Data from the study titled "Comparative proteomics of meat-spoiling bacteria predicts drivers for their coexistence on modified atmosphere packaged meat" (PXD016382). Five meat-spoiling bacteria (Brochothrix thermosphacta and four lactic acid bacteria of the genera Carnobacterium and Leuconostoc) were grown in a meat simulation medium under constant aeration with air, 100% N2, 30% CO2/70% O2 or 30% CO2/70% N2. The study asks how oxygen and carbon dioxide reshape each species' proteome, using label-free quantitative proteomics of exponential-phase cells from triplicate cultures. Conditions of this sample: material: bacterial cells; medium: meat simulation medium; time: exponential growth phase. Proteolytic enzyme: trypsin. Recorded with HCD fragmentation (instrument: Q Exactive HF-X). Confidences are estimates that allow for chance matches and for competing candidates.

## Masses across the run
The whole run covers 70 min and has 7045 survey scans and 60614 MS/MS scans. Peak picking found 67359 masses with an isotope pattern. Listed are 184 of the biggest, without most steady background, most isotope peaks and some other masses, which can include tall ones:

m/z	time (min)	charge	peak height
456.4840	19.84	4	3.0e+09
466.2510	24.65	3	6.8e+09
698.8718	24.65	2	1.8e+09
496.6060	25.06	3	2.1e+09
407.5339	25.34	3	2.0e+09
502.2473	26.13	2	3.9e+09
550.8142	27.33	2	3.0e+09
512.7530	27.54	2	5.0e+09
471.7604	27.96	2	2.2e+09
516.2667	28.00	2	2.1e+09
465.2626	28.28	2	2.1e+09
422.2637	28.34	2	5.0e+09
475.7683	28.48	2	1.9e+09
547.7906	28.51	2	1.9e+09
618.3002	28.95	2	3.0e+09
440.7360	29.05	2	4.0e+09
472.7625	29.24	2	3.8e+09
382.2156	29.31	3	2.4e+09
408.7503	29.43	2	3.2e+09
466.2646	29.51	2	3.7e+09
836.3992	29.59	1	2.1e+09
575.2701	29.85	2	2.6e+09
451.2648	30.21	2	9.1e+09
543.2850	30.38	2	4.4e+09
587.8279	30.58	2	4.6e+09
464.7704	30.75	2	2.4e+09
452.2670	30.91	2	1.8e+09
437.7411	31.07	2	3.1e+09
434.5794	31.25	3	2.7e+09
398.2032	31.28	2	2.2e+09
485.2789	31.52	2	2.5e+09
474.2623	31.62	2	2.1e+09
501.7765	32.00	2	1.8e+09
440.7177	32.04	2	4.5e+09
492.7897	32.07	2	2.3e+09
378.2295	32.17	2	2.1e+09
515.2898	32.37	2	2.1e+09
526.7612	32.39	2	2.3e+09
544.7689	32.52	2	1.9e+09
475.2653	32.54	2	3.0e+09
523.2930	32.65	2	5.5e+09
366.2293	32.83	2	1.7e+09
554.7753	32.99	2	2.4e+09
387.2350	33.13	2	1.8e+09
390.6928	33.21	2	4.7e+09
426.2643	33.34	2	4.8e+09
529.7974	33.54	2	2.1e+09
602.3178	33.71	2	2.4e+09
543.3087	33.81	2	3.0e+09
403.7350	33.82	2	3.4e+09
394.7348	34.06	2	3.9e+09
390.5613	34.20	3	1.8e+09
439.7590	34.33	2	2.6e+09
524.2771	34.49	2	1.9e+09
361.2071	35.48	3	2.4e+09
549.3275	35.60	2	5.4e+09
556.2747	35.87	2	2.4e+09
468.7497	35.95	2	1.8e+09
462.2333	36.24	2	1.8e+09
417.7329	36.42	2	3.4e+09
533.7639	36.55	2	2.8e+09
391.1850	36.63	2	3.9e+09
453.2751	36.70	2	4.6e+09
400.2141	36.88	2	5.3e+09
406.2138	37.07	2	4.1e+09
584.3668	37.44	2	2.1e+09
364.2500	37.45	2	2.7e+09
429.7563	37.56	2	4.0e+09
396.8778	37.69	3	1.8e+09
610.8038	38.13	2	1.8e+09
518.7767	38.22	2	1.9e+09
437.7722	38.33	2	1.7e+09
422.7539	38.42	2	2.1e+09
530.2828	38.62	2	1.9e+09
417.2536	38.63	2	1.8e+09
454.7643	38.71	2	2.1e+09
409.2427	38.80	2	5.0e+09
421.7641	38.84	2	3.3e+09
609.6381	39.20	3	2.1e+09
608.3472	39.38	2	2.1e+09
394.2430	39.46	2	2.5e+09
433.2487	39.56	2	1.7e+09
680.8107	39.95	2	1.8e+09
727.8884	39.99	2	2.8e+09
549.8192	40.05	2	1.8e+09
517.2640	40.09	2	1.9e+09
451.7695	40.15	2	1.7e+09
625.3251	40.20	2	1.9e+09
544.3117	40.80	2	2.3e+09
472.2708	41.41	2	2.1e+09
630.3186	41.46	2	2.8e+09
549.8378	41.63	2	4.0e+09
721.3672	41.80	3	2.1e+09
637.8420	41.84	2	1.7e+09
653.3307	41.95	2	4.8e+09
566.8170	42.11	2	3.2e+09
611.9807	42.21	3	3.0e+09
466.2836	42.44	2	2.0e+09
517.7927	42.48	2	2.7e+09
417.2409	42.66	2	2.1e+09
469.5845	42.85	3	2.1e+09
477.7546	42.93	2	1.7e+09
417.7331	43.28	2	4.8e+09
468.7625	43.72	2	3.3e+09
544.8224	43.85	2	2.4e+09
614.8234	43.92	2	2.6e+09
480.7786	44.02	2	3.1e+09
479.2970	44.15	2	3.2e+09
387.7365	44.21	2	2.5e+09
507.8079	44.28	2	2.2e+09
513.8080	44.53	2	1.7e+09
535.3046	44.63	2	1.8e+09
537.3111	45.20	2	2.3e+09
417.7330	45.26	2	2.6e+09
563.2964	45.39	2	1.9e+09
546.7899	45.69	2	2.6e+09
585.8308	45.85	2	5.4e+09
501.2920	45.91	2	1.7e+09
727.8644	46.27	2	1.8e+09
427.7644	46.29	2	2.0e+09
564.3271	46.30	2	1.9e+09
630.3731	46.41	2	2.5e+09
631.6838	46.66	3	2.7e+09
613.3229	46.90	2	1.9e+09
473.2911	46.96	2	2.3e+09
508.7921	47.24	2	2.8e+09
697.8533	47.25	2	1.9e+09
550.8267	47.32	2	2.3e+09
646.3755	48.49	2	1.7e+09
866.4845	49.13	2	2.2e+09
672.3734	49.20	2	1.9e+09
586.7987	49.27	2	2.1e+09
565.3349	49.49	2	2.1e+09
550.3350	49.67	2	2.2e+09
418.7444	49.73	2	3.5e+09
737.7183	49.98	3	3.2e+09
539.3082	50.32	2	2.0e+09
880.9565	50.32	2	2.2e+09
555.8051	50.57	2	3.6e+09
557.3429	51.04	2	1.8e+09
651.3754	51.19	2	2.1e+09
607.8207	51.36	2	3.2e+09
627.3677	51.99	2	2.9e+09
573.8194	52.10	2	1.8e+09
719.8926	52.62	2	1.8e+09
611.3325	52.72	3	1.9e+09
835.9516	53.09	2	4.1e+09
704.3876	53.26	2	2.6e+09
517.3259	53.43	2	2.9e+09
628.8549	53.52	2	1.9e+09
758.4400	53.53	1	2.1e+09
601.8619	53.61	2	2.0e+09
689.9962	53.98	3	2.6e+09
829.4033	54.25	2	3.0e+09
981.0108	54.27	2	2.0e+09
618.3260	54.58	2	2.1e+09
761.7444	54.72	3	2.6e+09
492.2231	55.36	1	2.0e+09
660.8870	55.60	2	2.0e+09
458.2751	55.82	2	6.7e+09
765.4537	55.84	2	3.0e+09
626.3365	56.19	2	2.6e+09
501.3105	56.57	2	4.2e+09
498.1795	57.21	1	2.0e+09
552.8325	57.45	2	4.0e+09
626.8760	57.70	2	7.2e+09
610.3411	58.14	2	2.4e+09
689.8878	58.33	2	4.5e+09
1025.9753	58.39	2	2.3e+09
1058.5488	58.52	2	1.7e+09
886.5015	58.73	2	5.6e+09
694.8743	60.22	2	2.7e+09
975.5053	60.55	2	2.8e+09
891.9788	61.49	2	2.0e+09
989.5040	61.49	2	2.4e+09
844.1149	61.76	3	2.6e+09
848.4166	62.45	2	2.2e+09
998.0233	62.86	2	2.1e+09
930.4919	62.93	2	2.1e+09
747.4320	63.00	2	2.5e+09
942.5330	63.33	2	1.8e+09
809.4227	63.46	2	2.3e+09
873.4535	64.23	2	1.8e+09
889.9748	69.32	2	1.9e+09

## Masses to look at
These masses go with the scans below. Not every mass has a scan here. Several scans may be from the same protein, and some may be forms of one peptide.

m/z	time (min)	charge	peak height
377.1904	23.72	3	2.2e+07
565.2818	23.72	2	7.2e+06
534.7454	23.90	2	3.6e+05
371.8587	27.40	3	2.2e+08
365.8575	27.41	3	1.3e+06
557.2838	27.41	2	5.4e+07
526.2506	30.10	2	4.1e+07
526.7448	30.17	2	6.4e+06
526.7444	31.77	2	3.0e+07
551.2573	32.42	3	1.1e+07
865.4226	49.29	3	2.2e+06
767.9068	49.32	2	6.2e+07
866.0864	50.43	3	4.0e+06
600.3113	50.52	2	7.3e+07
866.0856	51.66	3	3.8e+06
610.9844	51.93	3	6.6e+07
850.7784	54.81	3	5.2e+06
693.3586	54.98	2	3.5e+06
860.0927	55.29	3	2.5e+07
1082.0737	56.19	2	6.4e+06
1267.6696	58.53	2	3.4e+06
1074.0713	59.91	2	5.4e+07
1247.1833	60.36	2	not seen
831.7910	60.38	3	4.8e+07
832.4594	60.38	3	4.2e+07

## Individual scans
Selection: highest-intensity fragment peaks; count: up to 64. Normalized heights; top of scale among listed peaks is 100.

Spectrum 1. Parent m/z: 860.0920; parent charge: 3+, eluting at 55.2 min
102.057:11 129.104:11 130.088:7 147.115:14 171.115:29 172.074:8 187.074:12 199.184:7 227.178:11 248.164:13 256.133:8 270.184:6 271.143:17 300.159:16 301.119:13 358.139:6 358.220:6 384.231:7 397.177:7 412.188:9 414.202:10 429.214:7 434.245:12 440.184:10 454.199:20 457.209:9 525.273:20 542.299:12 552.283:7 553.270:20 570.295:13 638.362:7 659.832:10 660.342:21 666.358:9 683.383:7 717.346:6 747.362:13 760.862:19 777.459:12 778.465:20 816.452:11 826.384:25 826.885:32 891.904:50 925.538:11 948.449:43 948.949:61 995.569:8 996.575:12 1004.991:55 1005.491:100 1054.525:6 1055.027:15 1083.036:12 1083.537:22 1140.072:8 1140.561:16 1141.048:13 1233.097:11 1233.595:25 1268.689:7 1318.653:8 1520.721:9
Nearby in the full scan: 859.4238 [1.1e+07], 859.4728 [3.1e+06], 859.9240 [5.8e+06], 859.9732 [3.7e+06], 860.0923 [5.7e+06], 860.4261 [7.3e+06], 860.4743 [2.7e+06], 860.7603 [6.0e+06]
Fragment assignments: 147.115 y1 | 248.164 y2 | 434.245 y3 | 660.342 y5 | 816.452 y6 | 1318.653 y11 | 659.832 y11^2 | 717.346 y12^2 | 1520.721 y13 | 760.862 y13^2 | 826.384 y14^2 | 891.904 y15^2 | 948.449 y16^2 | 1004.991 y17^2 | 1054.525 y18^2 | 1083.036 y19^2 | 1233.097 y22^2 | 171.115 b2 | 300.159 b3 | 414.202 b4 | 570.295 b6 | 683.383 b7 | 129.104 y1-H2O | 130.088 y1-NH3 | 397.177 b4-NH3 | 454.199 b5-NH3 | 552.283 b6-H2O | 553.270 b6-NH3 | 666.358 b7-NH3 | 542.299 a6 | 172.074 internal NG | 187.074 internal GE | 199.184 internal LL-CO | 227.178 internal LL | 270.184 internal GVL | 271.143 internal NGV | 301.119 internal GEN | 358.139 internal GENG | 358.220 internal LLM | 384.231 internal NGVL | 102.057 Imm-E | 826.885 y14^2 iso1 | 948.949 y16^2 iso1 | 1005.491 y17^2 iso1 | 1055.027 y18^2 iso1 | 1083.537 y19^2 iso1 | 1233.595 y22^2 iso1
Call: IGENGVLLMMSDSTNAERPEWTK (very strong)
Source protein: Ribonuclease J (rnj, A0A9Q3SU87)

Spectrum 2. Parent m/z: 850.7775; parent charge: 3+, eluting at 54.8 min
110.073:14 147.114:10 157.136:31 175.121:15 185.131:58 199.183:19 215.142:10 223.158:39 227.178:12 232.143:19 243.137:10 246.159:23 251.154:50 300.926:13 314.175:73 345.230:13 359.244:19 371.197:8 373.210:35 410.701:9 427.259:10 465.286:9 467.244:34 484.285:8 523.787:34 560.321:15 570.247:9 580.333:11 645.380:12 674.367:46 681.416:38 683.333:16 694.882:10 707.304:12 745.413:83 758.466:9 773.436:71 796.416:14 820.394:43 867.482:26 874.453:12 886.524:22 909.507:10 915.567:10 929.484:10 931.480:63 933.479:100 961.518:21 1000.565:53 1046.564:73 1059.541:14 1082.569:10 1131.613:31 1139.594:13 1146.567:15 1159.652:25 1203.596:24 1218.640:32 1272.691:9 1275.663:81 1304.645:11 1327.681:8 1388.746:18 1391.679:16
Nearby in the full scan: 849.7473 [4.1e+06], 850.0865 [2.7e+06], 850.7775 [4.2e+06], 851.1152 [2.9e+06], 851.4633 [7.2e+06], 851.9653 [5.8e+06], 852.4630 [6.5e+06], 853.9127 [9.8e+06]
Fragment assignments: 175.121 y1 | 246.159 y2 | 359.244 y3 | 745.413 y7 | 373.210 y7^2 | 874.453 y8 | 931.480 y9 | 1059.541 y10 | 1146.567 y11 | 1203.596 y12 | 1304.645 y13 | 1391.679 y14 | 251.154 b2 | 707.304 b6 | 820.394 b7 | 410.701 b7^2 | 933.479 b8 | 467.244 b8^2 | 1046.564 b9 | 523.787 b9^2 | 1159.652 b10 | 580.333 b10^2 | 674.367 b12^2 | 681.416 y7-CH4SO | 867.482 y9-CH4SO | 1082.569 y11-CH4SO | 1139.594 y12-CH4SO | 1327.681 y14-CH4SO | 223.158 a2 | 199.183 internal LL-CO | 215.142 internal EL-CO | 227.178 internal LL | 243.137 internal EL | 570.247 internal PDDEL | 683.333 internal PDDELL | 110.073 Imm-H
Call: HIPDDELLILSTGSQGEPM(ox)AALAR (very strong)
Source protein: Ribonuclease J (rnj, A0A9Q3SU87)
Likely also present: ALELGSMNIVNSQLGR (2+, m/z 851.46): 185.131 b2 | 232.143 y2 | 314.175 b3 | 345.230 y3 | 427.259 b4 | 484.285 b5 | 560.321 y5 | 773.436 y7 | 886.524 y8 | 929.484 b9 | 1000.565 y9 | 1131.613 y10 | 1218.640 y11 | 1275.663 y12 | 1388.746 y13

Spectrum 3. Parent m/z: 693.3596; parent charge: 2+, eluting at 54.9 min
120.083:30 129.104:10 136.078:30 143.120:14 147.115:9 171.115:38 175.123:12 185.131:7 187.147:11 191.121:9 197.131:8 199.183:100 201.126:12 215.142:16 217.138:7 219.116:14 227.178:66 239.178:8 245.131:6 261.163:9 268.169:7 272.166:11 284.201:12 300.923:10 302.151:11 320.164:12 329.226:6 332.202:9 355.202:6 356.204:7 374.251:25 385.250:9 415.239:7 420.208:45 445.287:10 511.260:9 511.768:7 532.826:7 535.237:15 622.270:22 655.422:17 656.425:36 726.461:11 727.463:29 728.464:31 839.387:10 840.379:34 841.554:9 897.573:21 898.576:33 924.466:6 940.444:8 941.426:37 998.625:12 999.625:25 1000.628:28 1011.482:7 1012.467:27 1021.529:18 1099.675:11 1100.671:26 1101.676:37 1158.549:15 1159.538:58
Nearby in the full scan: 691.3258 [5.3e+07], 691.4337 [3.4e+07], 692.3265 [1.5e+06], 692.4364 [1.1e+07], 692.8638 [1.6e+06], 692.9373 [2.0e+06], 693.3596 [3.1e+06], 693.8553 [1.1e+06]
Fragment assignments: 175.123 y1 | 420.208 y3 | 535.237 y4 | 622.270 y5 | 840.379 y7 | 941.426 y8 | 1012.467 y9 | 1159.538 y10 | 227.178 b2 | 374.251 b3 | 445.287 b4 | 199.183 a2 | 320.164 internal FAT | 332.202 internal IFA | 120.083 Imm-F
Call: IIFATFASN(deam)MNR (strong)
Source protein: Ribonuclease J (rnj, A0A9Q3SU87)

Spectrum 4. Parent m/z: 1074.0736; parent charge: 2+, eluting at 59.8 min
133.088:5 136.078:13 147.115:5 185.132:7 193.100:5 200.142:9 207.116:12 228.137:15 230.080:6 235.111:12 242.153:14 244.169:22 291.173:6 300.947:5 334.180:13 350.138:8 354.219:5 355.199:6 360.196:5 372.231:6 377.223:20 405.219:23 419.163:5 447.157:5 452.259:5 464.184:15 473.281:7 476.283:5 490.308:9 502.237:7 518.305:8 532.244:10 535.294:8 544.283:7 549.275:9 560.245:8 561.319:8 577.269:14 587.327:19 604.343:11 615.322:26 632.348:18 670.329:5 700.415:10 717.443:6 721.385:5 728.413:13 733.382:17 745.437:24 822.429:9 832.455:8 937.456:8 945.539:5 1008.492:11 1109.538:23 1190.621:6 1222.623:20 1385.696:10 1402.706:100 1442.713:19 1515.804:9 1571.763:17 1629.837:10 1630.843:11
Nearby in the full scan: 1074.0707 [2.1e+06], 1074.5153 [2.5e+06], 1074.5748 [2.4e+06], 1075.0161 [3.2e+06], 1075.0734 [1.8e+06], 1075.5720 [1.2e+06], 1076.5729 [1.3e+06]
Fragment assignments: 147.115 y1 | 476.283 y4 | 604.343 y5 | 733.382 y6 | 832.455 y7 | 945.539 y8 | 1190.621 y10 | 1402.706 y12 | 1515.804 y13 | 1629.837 y14 | 185.132 b2 | 242.153 b3 | 405.219 b4 | 518.305 b5 | 632.348 b6 | 745.437 b7 | 615.322 b6-NH3 | 728.413 b7-NH3 | 377.223 a4 | 490.308 a5 | 717.443 a7 | 334.180 internal LGY | 670.329 internal PDNMLV | 136.078 Imm-Y | 1630.843 y14 iso1
Call: ALGYLNIPDNMLVEQSEIK (very strong)
Source protein: Ribonuclease J (rnj, A0A9Q3SU87)

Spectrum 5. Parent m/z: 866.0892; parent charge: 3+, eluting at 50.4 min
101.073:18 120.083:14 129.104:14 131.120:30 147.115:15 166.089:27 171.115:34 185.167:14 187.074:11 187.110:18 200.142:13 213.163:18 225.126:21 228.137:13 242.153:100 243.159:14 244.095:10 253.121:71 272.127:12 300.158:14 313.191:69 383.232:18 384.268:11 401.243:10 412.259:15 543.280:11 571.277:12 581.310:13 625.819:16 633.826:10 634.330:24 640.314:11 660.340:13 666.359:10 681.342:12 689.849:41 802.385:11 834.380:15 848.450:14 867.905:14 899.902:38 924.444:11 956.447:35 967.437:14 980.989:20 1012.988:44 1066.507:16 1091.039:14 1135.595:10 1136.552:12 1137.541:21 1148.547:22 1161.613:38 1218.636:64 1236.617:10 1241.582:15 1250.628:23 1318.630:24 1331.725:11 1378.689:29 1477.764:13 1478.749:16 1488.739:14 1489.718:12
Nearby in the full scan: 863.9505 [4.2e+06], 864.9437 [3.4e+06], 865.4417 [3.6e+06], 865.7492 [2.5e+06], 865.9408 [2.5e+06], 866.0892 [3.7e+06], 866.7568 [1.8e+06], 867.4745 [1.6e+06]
Fragment assignments: 147.115 y1 | 660.340 y5 | 834.380 y14^2 | 899.902 y15^2 | 956.447 y16^2 | 1012.988 y17^2 | 1091.039 y19^2 | 1148.547 y20^2 | 1241.582 y22^2 | 171.115 b2 | 300.158 b3 | 571.277 b6 | 129.104 y1-H2O | 802.385 y14-CH4SO^2 | 867.905 y15-CH4SO^2 | 924.444 y16-CH4SO^2 | 980.989 y17-CH4SO^2 | 666.359 b7-H2O | 272.127 internal N(deam)GV
Call: IGEN(deam)GVLLMM(ox)SDSTNAERPEWTK as its M+1 isotope (strong)
Source protein: Ribonuclease J (rnj, A0A9Q3SU87)

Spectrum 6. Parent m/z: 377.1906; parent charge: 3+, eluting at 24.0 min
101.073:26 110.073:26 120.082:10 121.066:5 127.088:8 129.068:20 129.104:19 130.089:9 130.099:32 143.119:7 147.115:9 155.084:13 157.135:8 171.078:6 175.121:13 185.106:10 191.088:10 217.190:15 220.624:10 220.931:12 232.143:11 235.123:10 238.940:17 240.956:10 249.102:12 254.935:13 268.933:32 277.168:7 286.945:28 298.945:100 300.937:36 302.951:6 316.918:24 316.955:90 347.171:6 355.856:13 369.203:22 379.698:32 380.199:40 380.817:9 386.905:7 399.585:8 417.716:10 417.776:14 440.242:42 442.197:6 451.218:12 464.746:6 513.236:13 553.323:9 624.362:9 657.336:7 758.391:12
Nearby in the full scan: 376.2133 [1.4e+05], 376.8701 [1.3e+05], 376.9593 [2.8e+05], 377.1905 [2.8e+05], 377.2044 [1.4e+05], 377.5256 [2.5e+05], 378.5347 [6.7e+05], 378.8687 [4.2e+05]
Fragment assignments: 175.121 y1 | 232.143 y2 | 369.203 y3 | 185.106 y3^2 | 440.242 y4 | 220.624 y4^2 | 553.323 y5 | 277.168 y5^2 | 624.362 y6 | 155.084 b2-CH4SO | 442.197 b5-CH4SO | 513.236 b6-CH4SO | 191.088 a2 | 355.856 precursor-CH4SO^3 | 110.073 Imm-H
Call: M(ox)ATDAAIAHGR (very strong)
Source protein: Ribonuclease J (rnj, A0A9Q3SU87)

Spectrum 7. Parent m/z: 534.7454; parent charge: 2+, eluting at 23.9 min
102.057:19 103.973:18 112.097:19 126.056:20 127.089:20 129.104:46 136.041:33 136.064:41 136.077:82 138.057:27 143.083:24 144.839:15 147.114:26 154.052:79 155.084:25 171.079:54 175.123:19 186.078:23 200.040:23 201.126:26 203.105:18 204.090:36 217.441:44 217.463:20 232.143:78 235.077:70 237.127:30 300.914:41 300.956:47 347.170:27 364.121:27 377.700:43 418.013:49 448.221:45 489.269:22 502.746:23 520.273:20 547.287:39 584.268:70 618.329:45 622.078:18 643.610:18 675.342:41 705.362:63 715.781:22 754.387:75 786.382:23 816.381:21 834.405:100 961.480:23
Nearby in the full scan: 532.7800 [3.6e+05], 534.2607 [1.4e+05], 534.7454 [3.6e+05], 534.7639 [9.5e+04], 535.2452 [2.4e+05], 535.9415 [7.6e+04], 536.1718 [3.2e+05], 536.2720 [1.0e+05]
Fragment assignments: 175.123 y1 | 232.143 y2 | 347.170 y3 | 448.221 y4 | 547.287 y5 | 618.329 y6 | 705.362 y7 | 834.405 y8 | 235.077 b2 | 364.121 b3 | 171.079 b2-CH4SO | 502.746 precursor-CH4SO^2 | 102.057 Imm-E
Call: SM(ox)ESAVTN(deam)GR (very strong)
Source protein: Ribonuclease J (rnj, A0A9Q3SU87)

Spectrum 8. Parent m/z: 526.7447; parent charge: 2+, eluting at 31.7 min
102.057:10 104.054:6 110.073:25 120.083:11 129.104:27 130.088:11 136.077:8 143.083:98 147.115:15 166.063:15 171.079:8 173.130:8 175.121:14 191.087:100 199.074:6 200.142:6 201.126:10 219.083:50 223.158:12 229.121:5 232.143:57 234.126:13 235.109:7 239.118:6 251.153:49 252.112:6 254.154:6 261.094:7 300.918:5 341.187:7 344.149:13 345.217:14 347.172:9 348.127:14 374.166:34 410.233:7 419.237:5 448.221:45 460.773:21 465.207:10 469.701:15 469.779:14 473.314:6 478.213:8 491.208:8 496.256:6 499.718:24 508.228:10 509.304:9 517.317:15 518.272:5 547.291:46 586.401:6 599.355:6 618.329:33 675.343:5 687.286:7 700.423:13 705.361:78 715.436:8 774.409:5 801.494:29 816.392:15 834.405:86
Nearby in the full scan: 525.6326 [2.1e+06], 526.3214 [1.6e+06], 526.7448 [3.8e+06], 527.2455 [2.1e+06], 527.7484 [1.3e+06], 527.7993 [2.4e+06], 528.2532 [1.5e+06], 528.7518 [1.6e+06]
Compared with scan 7, this peptide measures about 16.00 Da lighter. The peaks in common include scan 7's y1, y2, y3, y4, y5, y6, y7 and y8. Moved by the same mass: that scan's b2 to 219.083, b3 to 348.127.
Fragment assignments: 175.121 y1 | 232.143 y2 | 347.172 y3 | 448.221 y4 | 547.291 y5 | 618.329 y6 | 705.361 y7 | 834.405 y8 | 219.083 b2 | 348.127 b3 | 816.392 y8-H2O | 191.087 a2 | 173.130 internal VT-CO | 201.126 internal VT | 261.094 internal ME | 102.057 Imm-E | 104.054 Imm-M
Call: SMESAVTN(deam)GR (very strong)
Source protein: Ribonuclease J (rnj, A0A9Q3SU87)

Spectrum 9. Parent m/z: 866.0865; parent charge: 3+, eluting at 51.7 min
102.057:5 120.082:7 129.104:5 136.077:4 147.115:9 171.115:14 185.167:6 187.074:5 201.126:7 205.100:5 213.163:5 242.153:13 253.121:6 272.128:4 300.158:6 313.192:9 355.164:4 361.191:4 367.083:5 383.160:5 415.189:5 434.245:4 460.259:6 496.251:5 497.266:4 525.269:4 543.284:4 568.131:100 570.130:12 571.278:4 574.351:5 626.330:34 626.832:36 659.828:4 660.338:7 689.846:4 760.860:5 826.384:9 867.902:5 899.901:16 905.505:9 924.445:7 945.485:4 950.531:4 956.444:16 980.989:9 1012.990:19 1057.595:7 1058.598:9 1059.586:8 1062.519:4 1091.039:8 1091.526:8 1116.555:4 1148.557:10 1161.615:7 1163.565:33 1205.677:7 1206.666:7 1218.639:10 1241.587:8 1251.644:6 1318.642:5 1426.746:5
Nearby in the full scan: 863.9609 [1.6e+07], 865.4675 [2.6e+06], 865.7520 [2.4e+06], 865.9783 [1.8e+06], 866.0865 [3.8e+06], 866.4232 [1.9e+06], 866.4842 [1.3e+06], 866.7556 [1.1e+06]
Fragment assignments: 147.115 y1 | 434.245 y3 | 660.338 y5 | 945.485 y7 | 1318.642 y11 | 659.828 y11^2 | 760.860 y13^2 | 826.384 y14^2 | 899.901 y15^2 | 956.444 y16^2 | 1012.990 y17^2 | 1062.519 y18^2 | 1091.039 y19^2 | 1148.557 y20^2 | 1241.587 y22^2 | 171.115 b2 | 300.158 b3 | 415.189 b4 | 571.278 b6 | 129.104 y1-H2O | 867.902 y15-CH4SO^2 | 924.445 y16-CH4SO^2 | 980.989 y17-CH4SO^2 | 543.284 a6 | 272.128 internal N(deam)GV | 102.057 Imm-E
Call: IGEN(deam)GVLLM(ox)MSDSTNAERPEWTK as its M+1 isotope (strong)
Source protein: Ribonuclease J (rnj, A0A9Q3SU87)

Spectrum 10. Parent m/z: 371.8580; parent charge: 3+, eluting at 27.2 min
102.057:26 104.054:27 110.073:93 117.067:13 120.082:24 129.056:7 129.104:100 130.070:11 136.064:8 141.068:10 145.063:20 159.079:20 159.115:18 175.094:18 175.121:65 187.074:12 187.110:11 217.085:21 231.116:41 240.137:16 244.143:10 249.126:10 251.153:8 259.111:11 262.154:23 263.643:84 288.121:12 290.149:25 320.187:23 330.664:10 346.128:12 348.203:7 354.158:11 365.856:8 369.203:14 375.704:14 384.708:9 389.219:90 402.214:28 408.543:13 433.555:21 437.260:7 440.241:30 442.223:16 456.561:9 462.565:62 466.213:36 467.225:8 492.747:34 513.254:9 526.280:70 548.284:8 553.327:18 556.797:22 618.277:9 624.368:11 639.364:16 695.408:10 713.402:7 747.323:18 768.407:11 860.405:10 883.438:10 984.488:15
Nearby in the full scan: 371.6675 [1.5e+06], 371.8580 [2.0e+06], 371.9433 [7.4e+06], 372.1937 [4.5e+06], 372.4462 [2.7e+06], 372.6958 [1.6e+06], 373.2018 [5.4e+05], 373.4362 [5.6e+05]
Compared with scan 6, the neutral mass is about 16.00 Da lighter. The peaks in common include scan 6's y1, y3, y4, y5 and y6.
Fragment assignments: 175.121 y1 | 369.203 y3 | 440.241 y4 | 553.327 y5 | 624.368 y6 | 695.408 y7 | 348.203 y7^2 | 175.094 a2 | 365.856 precursor-H2O^3 | 104.054 Imm-M | 110.073 Imm-H
Call: MATDAAIAHGR (very strong)
Source protein: Ribonuclease J (rnj, A0A9Q3SU87)

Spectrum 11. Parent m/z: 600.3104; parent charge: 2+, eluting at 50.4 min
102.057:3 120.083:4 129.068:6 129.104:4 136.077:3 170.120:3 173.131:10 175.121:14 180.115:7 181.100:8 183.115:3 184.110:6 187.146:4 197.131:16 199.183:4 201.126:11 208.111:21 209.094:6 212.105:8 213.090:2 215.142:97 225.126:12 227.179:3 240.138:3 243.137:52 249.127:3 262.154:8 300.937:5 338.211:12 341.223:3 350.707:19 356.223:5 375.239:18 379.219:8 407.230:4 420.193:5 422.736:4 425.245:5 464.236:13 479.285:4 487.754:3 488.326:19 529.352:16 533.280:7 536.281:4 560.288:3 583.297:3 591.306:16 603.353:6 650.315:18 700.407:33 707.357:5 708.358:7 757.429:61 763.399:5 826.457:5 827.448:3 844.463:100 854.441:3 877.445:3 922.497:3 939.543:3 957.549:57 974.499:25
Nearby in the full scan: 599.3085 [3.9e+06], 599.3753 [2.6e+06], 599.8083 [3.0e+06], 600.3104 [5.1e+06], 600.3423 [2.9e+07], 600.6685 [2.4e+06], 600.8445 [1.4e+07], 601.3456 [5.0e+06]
Fragment assignments: 175.121 y1 | 464.236 y4 | 650.315 y5 | 763.399 y6 | 877.445 y7 | 974.499 y8 | 487.754 y8^2 | 536.281 y9^2 | 208.111 b2-H2O | 209.094 b2-NH3 | 420.193 b4-NH3 | 533.280 b5-NH3 | 591.306 precursor-H2O^2
Call: QPPNLWSMAR (very strong)
Source protein: Ribonuclease J (rnj, A0A9Q3SU87)
Likely also present: EILSGPDILSR (2+, m/z 600.34): 243.137 b2 | 262.154 y2 | 356.223 b3 | 375.239 y3 | 488.326 y4 | 603.353 y5 | 700.407 y6 | 757.429 y7 | 844.463 y8 | 957.549 y9

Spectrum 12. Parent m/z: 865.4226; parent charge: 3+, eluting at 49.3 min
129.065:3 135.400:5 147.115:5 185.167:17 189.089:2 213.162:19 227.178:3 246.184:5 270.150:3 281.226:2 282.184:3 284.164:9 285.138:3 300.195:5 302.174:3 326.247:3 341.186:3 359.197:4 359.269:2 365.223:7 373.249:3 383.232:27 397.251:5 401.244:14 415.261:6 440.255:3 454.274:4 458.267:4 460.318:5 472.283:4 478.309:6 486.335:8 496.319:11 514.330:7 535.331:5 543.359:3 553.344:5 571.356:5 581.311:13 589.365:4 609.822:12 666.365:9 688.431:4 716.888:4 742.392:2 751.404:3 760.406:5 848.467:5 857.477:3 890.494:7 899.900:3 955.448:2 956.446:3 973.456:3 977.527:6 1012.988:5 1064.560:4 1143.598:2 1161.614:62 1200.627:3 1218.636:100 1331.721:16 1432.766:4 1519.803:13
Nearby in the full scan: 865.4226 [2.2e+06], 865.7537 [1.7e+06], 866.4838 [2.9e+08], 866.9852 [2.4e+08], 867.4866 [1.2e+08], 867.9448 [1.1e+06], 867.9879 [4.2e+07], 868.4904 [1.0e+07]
Fragment assignments: 147.115 y1 | 899.900 y15^2 | 956.446 y16^2 | 1012.988 y17^2
Call: IGENGVLLMM(ox)SDSTNAERPEWTK (very weak) or IGENGVLLM(ox)MSDSTNAERPEWTK (very weak)
The peaks do not settle the modification site.
Source protein: Ribonuclease J (rnj, A0A9Q3SU87), if the peptide is right

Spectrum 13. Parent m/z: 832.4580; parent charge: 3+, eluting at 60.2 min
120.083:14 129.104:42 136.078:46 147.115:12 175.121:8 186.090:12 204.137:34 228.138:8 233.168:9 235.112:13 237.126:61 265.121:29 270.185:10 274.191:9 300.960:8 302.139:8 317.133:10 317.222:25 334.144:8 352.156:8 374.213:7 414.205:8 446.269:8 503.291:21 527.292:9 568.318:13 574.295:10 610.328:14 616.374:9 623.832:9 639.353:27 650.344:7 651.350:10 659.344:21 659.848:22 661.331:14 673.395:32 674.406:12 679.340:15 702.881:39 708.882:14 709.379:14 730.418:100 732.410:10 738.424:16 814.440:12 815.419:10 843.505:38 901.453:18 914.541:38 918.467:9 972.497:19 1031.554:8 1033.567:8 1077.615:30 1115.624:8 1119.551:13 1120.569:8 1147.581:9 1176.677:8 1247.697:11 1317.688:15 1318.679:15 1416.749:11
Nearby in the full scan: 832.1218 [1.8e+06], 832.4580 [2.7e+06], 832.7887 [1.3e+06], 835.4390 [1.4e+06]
Fragment assignments: 147.115 y1 | 204.137 y2 | 317.222 y3 | 446.269 y4 | 503.291 y5 | 616.374 y6 | 673.395 y7 | 730.418 y8 | 843.505 y9 | 914.541 y10 | 1077.615 y11 | 1176.677 y12 | 738.424 y15^2 | 265.121 b2 | 352.156 b3 | 679.340 b6 | 1147.581 b10 | 574.295 b10^2 | 623.832 b11^2 | 1317.688 b12 | 659.344 b12^2 | 1416.749 b13 | 708.882 b13^2 | 129.104 y1-H2O | 334.144 b3-H2O | 661.331 b6-H2O | 650.344 b12-H2O^2 | 237.126 a2 | 228.138 internal LGG | 235.112 internal YA | 270.185 internal VAV | 302.139 internal SVD | 414.205 internal NEVA | 610.328 internal PNEVAV | 136.078 Imm-Y | 659.848 b12^2 iso1 | 709.379 b13^2 iso1
Call: TYSVDIKPNEVAVYALGGLGEIGK as its M+2 isotope (very strong)
Source protein: Ribonuclease J (rnj, A0A9Q3SU87)

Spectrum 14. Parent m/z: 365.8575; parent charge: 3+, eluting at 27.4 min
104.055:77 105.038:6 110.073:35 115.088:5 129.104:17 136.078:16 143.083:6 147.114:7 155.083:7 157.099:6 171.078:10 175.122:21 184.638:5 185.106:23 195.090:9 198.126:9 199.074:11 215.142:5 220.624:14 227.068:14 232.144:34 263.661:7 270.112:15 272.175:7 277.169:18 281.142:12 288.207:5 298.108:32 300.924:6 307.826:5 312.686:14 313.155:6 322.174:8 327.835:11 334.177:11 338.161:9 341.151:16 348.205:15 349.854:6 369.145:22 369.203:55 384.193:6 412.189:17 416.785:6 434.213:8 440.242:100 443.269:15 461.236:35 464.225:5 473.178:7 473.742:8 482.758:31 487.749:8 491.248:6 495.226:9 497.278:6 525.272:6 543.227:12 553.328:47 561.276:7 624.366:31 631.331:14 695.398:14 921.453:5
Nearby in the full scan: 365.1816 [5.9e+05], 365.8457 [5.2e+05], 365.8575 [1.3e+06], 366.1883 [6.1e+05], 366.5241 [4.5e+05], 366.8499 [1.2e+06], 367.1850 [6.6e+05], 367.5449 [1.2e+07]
Fragment assignments: 175.122 y1 | 232.144 y2 | 369.203 y3 | 185.106 y3^2 | 440.242 y4 | 220.624 y4^2 | 553.328 y5 | 277.169 y5^2 | 624.366 y6 | 312.686 y6^2 | 695.398 y7 | 348.205 y7^2 | 482.758 y10^2 | 322.174 y10^3 | 543.227 b6 | 115.088 internal AA-CO | 143.083 internal AA | 155.083 internal AT(-h2o) | 171.078 internal T(-h2o)D-CO | 195.090 internal HG | 199.074 internal T(-h2o)D | 270.112 internal AT(-h2o)D | 341.151 internal AT(-h2o)DA | 104.055 Imm-M | 110.073 Imm-H
Call: MAT(-h2o)DAAIAHGR (weak) or MATD(-h2o)AAIAHGR (weak)
The peaks do not settle the modification site.
Source protein: Ribonuclease J (rnj, A0A9Q3SU87)

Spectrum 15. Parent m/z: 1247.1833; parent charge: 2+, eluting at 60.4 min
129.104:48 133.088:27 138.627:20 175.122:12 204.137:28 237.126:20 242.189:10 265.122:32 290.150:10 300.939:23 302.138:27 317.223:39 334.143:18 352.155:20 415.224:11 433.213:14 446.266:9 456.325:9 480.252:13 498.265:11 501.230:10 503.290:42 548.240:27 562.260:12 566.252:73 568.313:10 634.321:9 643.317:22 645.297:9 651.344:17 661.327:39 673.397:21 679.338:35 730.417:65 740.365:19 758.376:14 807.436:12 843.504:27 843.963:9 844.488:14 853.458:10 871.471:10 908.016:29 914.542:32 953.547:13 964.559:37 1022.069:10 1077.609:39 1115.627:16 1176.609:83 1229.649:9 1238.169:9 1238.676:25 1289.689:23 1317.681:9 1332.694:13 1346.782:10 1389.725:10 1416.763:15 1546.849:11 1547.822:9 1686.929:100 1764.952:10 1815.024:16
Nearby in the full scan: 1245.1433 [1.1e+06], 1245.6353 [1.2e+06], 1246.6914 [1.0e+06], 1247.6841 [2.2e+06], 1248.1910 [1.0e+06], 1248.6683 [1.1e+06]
Fragment assignments: 204.137 y2 | 317.223 y3 | 446.266 y4 | 503.290 y5 | 673.397 y7 | 730.417 y8 | 843.504 y9 | 914.542 y10 | 1077.609 y11 | 1346.782 y14 | 1686.929 y17 | 843.963 y17^2 | 1815.024 y18 | 908.016 y18^2 | 964.559 y19^2 | 1022.069 y20^2 | 265.122 b2 | 352.155 b3 | 566.252 b5 | 679.338 b6 | 807.436 b7 | 1317.681 b12 | 1416.763 b13 | 129.104 y1-H2O | 334.143 b3-H2O | 433.213 b4-H2O | 548.240 b5-H2O | 661.327 b6-H2O | 237.126 a2 | 651.344 a6 | 1289.689 a12 | 1238.169 precursor-H2O^2 | 1238.676 precursor-NH3^2 | 242.189 internal IK | 302.138 internal SVD | 415.224 internal SVDI
Call: TYSVDIKPNEVAVYALGGLGEIGK (very strong)
Source protein: Ribonuclease J (rnj, A0A9Q3SU87)

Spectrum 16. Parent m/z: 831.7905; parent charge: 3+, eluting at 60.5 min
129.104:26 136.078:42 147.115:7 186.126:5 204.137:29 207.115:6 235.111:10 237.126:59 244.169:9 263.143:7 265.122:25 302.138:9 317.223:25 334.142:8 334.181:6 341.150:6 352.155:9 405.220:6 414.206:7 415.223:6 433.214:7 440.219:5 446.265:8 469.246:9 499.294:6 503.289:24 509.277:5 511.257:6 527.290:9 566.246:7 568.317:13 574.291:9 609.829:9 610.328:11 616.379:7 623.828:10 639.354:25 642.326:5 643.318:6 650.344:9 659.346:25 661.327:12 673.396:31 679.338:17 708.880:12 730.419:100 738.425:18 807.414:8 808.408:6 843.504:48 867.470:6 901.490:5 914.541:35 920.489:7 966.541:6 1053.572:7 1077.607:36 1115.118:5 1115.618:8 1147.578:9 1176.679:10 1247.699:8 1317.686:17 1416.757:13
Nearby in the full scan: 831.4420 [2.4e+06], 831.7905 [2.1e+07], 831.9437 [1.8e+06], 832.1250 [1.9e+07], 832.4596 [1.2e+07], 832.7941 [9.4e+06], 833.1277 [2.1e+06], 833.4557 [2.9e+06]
The same neutral mass as scan 15, in a different charge state and at about the same time. Shared peaks include scan 15's y3, y4, y5, y7, y8, y9, y10 and y11.
Fragment assignments: 147.115 y1 | 204.137 y2 | 317.223 y3 | 446.265 y4 | 503.289 y5 | 616.379 y6 | 673.396 y7 | 730.419 y8 | 843.504 y9 | 914.541 y10 | 1077.607 y11 | 1176.679 y12 | 738.425 y15^2 | 1115.118 y22^2 | 265.122 b2 | 352.155 b3 | 679.338 b6 | 1147.578 b10 | 574.291 b10^2 | 623.828 b11^2 | 1317.686 b12 | 659.346 b12^2 | 1416.757 b13 | 708.880 b13^2 | 129.104 y1-H2O | 186.126 y2-H2O | 334.142 b3-H2O | 433.214 b4-H2O | 661.327 b6-H2O | 650.344 b12-H2O^2 | 237.126 a2 | 207.115 internal YA-CO | 235.111 internal YA | 263.143 internal VY | 302.138 internal SVD | 334.181 internal AVY | 341.150 internal PNE | 405.220 internal AVYA | 414.206 internal NEVA | 415.223 internal SVDI | 440.219 internal PNEV | 469.246 internal KPNE | 511.257 internal PNEVA | 610.328 internal PNEVAV | 136.078 Imm-Y | 1115.618 y22^2 iso1
Call: TYSVDIKPNEVAVYALGGLGEIGK (very strong)
Source protein: Ribonuclease J (rnj, A0A9Q3SU87)

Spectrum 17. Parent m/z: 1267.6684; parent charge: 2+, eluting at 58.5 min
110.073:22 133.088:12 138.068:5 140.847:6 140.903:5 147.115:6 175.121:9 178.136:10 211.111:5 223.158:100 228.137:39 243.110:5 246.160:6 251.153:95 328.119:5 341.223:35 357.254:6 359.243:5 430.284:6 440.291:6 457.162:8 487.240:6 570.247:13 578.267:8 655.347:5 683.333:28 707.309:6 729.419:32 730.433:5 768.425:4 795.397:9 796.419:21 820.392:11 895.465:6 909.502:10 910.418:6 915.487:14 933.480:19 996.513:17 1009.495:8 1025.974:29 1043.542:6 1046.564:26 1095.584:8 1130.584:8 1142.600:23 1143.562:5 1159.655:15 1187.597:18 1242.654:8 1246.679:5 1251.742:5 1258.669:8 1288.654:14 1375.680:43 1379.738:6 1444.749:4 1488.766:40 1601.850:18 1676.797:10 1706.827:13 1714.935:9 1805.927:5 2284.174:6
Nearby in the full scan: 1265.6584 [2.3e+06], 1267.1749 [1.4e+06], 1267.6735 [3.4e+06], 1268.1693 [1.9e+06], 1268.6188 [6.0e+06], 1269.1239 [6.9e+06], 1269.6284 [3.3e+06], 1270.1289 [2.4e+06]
Against scan 2, the neutral mass is about 15.99 Da lighter. Shared peaks include that scan's b6, b7, b8, b9, b10, y1, y2 and y3. Shifted by that mass: that scan's y7 to 729.419, y9 to 915.487, y10 to 1043.542, y11 to 1130.584, y12 to 1187.597.
Fragment assignments: 175.121 y1 | 246.160 y2 | 359.243 y3 | 430.284 y4 | 729.419 y7 | 915.487 y9 | 1043.542 y10 | 1130.584 y11 | 1187.597 y12 | 1288.654 y13 | 1375.680 y14 | 1488.766 y15 | 1601.850 y16 | 1714.935 y17 | 2284.174 y22 | 1142.600 y22^2 | 251.153 b2 | 578.267 b5 | 707.309 b6 | 820.392 b7 | 933.480 b8 | 1046.564 b9 | 1159.655 b10 | 1246.679 b11 | 1805.927 b17 | 223.158 a2 | 1258.669 precursor-H2O^2 | 328.119 internal PDD | 457.162 internal PDDE | 570.247 internal PDDEL | 683.333 internal PDDELL | 110.073 Imm-H
Call: HIPDDELLILSTGSQGEPMAALAR (very strong)
Source protein: Ribonuclease J (rnj, A0A9Q3SU87)

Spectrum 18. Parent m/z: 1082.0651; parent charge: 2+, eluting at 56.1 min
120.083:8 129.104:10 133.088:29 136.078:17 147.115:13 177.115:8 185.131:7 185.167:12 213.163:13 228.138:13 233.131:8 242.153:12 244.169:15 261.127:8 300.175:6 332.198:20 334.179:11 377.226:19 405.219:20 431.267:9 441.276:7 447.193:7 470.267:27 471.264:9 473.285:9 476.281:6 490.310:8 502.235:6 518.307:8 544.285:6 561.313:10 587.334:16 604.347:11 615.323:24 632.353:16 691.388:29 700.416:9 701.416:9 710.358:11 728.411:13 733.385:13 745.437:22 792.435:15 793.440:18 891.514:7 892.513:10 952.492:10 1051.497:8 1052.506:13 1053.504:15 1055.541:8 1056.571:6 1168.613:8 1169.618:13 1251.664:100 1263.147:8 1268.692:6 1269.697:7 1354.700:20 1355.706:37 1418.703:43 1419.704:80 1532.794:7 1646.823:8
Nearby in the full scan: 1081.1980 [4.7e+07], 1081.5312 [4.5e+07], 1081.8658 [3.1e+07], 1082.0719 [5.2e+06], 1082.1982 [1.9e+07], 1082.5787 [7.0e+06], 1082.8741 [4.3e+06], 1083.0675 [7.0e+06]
Against scan 4, the neutral mass is about 15.98 Da heavier. The peaks in common include that scan's b4, b5, b6, b7, y1, y4, y5 and y6. Shifted by that mass: scan 4's y12 to 1418.703.
Fragment assignments: 147.115 y1 | 476.281 y4 | 604.347 y5 | 733.385 y6 | 1418.703 y12 | 185.131 b2 | 242.153 b3 | 405.219 b4 | 518.307 b5 | 632.353 b6 | 745.437 b7 | 129.104 y1-H2O | 1354.700 y12-CH4SO | 952.492 y16-H2O^2 | 615.323 b6-NH3 | 728.411 b7-NH3 | 377.226 a4 | 490.310 a5 | 334.179 internal LGY | 470.267 internal LVEQ | 136.078 Imm-Y
Call: ALGYLNIPDNM(ox)LVEQSEIK (strong)
Source protein: Ribonuclease J (rnj, A0A9Q3SU87)

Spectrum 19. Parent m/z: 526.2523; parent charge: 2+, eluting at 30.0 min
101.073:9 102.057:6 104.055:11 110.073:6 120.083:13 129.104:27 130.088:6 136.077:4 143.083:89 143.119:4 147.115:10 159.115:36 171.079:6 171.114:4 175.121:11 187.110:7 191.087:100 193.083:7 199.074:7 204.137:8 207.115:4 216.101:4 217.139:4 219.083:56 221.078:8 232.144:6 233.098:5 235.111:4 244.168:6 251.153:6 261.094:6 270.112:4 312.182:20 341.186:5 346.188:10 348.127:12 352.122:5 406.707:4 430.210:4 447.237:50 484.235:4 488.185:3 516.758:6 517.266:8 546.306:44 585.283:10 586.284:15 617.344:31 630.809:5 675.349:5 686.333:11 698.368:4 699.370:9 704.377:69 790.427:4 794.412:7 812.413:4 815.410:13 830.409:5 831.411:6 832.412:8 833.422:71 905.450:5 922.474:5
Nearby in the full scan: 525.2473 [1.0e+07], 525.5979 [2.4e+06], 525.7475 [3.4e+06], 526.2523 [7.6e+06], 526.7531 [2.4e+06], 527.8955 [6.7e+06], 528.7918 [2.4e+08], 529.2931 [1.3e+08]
Compared with scan 8, this peptide measures about 0.98 Da lighter. Recurring here: that scan's b2, b3, y1 and y2. Moved by the same mass: that scan's y3 to 346.188, y4 to 447.237, y5 to 546.306, y6 to 617.344, y7 to 704.377.
Fragment assignments: 175.121 y1 | 232.144 y2 | 346.188 y3 | 447.237 y4 | 546.306 y5 | 617.344 y6 | 704.377 y7 | 833.422 y8 | 219.083 b2 | 348.127 b3 | 430.210 y4-NH3 | 815.410 y8-H2O | 488.185 b5-H2O | 191.087 a2 | 143.119 internal AV-CO | 171.114 internal AV | 216.101 internal TN | 233.098 internal ME-CO | 261.094 internal ME | 102.057 Imm-E | 104.055 Imm-M
Call: SMESAVTNGR (very strong)
Source protein: Ribonuclease J (rnj, A0A9Q3SU87)

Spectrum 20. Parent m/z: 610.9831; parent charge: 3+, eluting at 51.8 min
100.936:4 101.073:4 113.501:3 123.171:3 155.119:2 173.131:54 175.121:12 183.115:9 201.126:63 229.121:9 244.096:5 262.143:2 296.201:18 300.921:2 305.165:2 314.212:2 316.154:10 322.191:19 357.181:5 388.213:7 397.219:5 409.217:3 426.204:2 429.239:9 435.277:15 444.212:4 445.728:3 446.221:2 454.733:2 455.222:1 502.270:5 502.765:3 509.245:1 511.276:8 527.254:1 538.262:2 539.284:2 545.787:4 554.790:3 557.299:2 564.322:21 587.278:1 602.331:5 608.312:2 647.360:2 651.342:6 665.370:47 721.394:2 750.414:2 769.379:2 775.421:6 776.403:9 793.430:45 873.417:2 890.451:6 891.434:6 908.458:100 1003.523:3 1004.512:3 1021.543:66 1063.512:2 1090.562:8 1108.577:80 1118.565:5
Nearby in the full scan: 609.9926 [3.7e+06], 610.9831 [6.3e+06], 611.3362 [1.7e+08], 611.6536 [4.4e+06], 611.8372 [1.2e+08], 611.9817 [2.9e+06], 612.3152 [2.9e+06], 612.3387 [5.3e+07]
Fragment assignments: 262.143 y2 | 409.217 y3 | 538.262 y4 | 651.342 y5 | 750.414 y6 | 229.121 b2 | 608.312 b5 | 721.394 b6 | 1063.512 b10-H2O | 776.403 b14-H2O^2 | 201.126 a2 | 314.212 a3
Call: VELHEITDGSVLEFDK (strong)
Source protein: Ribonuclease J (rnj, A0A9Q3SU87)
Likely also present: ISLDQTEIFR (2+, m/z 611.34): 175.121 y1 | 322.191 y2 | 429.239 b4 | 435.277 y3 | 557.299 b5 | 564.322 y4 | 665.370 y5 | 793.430 y6 | 908.458 y7 | 1021.543 y8 | 1108.577 y9

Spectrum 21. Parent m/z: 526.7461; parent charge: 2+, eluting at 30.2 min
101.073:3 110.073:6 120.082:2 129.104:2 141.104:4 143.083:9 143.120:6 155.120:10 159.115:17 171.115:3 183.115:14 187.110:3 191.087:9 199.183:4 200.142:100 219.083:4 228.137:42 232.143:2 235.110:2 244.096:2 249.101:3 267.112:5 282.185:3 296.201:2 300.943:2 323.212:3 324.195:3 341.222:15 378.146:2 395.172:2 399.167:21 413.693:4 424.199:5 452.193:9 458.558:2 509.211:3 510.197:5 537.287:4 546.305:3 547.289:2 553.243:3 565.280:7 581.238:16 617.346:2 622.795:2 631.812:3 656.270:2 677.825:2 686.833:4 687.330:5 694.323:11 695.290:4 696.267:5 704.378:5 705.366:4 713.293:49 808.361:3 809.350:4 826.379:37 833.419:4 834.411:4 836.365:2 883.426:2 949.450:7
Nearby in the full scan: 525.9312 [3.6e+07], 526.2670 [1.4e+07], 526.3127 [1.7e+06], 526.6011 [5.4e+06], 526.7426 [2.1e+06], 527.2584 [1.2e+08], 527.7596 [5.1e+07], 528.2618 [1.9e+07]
Fragment assignments: nothing assigned
Call: unknown

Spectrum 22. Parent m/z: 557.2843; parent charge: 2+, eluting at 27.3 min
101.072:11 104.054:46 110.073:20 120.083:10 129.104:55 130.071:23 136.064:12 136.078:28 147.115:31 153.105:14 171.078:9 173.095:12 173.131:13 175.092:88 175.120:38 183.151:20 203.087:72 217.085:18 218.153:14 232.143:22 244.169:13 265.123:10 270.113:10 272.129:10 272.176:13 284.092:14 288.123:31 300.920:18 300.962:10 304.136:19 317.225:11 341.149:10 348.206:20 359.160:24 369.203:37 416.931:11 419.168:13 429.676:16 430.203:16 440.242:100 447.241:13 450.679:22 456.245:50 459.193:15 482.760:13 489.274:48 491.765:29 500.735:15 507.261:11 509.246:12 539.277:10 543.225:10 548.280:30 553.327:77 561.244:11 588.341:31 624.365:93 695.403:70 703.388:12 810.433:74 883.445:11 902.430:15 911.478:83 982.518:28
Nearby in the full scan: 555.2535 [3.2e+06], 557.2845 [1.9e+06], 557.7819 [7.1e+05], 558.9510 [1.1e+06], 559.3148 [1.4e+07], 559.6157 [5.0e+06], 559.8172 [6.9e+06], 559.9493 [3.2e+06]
Same neutral mass as scan 10, in a different charge state and at about the same time. The peaks in common include that scan's y1, y3, y4, y5, y6, y7 and y7^2.
Fragment assignments: 175.120 y1 | 232.143 y2 | 369.203 y3 | 440.242 y4 | 553.327 y5 | 624.365 y6 | 695.403 y7 | 348.206 y7^2 | 810.433 y8 | 911.478 y9 | 456.245 y9^2 | 982.518 y10 | 491.765 y10^2 | 203.087 b2 | 304.136 b3 | 419.168 b4 | 561.244 b6 | 447.241 y9-H2O^2 | 482.760 y10-H2O^2 | 543.225 b6-H2O | 175.092 a2 | 548.280 precursor-H2O^2 | 173.095 internal AT | 217.085 internal TD | 270.113 internal ATD-H2O | 288.123 internal ATD | 359.160 internal ATDA | 104.054 Imm-M | 110.073 Imm-H
Call: MATDAAIAHGR (very strong)
Source protein: Ribonuclease J (rnj, A0A9Q3SU87)

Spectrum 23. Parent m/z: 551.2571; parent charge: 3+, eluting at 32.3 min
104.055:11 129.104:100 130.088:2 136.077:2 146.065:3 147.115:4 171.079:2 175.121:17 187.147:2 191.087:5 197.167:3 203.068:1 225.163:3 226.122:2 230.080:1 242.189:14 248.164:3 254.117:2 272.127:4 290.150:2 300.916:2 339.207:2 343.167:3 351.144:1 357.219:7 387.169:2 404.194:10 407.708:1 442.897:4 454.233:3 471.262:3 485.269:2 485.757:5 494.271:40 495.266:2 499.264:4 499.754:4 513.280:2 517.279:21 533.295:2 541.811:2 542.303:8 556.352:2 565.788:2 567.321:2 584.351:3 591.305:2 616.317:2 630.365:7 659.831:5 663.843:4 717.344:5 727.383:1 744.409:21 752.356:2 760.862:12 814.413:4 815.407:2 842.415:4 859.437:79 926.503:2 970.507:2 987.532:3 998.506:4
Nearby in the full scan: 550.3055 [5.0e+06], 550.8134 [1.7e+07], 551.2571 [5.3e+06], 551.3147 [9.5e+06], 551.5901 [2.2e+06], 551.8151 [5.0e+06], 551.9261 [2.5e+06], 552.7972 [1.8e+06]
Compared with scan 1, this peptide measures about 926.50 Da lighter. Recurring here: that scan's y1, y2, y11^2, y12^2 and y13^2.
Fragment assignments: 147.115 y1 | 248.164 y2 | 565.788 y9^2 | 616.317 y10^2 | 659.831 y11^2 | 717.344 y12^2 | 760.862 y13^2 | 129.104 y1-H2O | 130.088 y1-NH3 | 998.506 y8-H2O | 752.356 y13-NH3^2 | 191.087 a2 | 104.055 Imm-M
Call: MSDSTNAERPEWTK (strong)
Source protein: Ribonuclease J (rnj, A0A9Q3SU87)

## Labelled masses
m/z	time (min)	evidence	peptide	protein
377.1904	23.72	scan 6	M(ox)ATDAAIAHGR	rnj
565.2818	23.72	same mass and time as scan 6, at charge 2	M(ox)ATDAAIAHGR	rnj
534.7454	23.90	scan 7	SM(ox)ESAVTN(deam)GR	rnj
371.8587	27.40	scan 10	MATDAAIAHGR	rnj
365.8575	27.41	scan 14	MAT(-h2o)DAAIAHGR (site uncertain)	rnj
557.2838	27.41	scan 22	MATDAAIAHGR	rnj
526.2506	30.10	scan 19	SMESAVTNGR	rnj
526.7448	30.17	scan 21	no label	-
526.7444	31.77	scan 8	SMESAVTN(deam)GR	rnj
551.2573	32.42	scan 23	MSDSTNAERPEWTK	rnj
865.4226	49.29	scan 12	IGENGVLLMM(ox)SDSTNAERPEWTK (only a guess)	rnj, if the peptide is right
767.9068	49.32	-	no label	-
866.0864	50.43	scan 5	IGEN(deam)GVLLMM(ox)SDSTNAERPEWTK as its M+1 isotope	rnj
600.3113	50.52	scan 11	QPPNLWSMAR	rnj
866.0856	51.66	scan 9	IGEN(deam)GVLLM(ox)MSDSTNAERPEWTK as its M+1 isotope	rnj
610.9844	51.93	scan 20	VELHEITDGSVLEFDK	rnj
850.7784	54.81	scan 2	HIPDDELLILSTGSQGEPM(ox)AALAR	rnj
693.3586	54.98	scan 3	IIFATFASN(deam)MNR	rnj
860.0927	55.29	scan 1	IGENGVLLMMSDSTNAERPEWTK	rnj
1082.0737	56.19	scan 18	ALGYLNIPDNM(ox)LVEQSEIK	rnj
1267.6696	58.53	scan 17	HIPDDELLILSTGSQGEPMAALAR	rnj
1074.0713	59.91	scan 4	ALGYLNIPDNMLVEQSEIK	rnj
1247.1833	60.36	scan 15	TYSVDIKPNEVAVYALGGLGEIGK	rnj
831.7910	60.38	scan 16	TYSVDIKPNEVAVYALGGLGEIGK	rnj
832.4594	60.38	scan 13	TYSVDIKPNEVAVYALGGLGEIGK as its M+2 isotope	rnj

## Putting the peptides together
- Scans 1, 2, 3, 4, 5, 6, 7, 8, 9, 10, 11, 13, 14, 15, 16, 17, 18, 19, 20, 22 and 23: 10 peptides of Ribonuclease J (rnj, A0A9Q3SU87). These scans cover residues 2-25, 120-135, 178-210, 231-242, 245-255 and 263-315 of its 560 residues. Scan 12 may belong here too.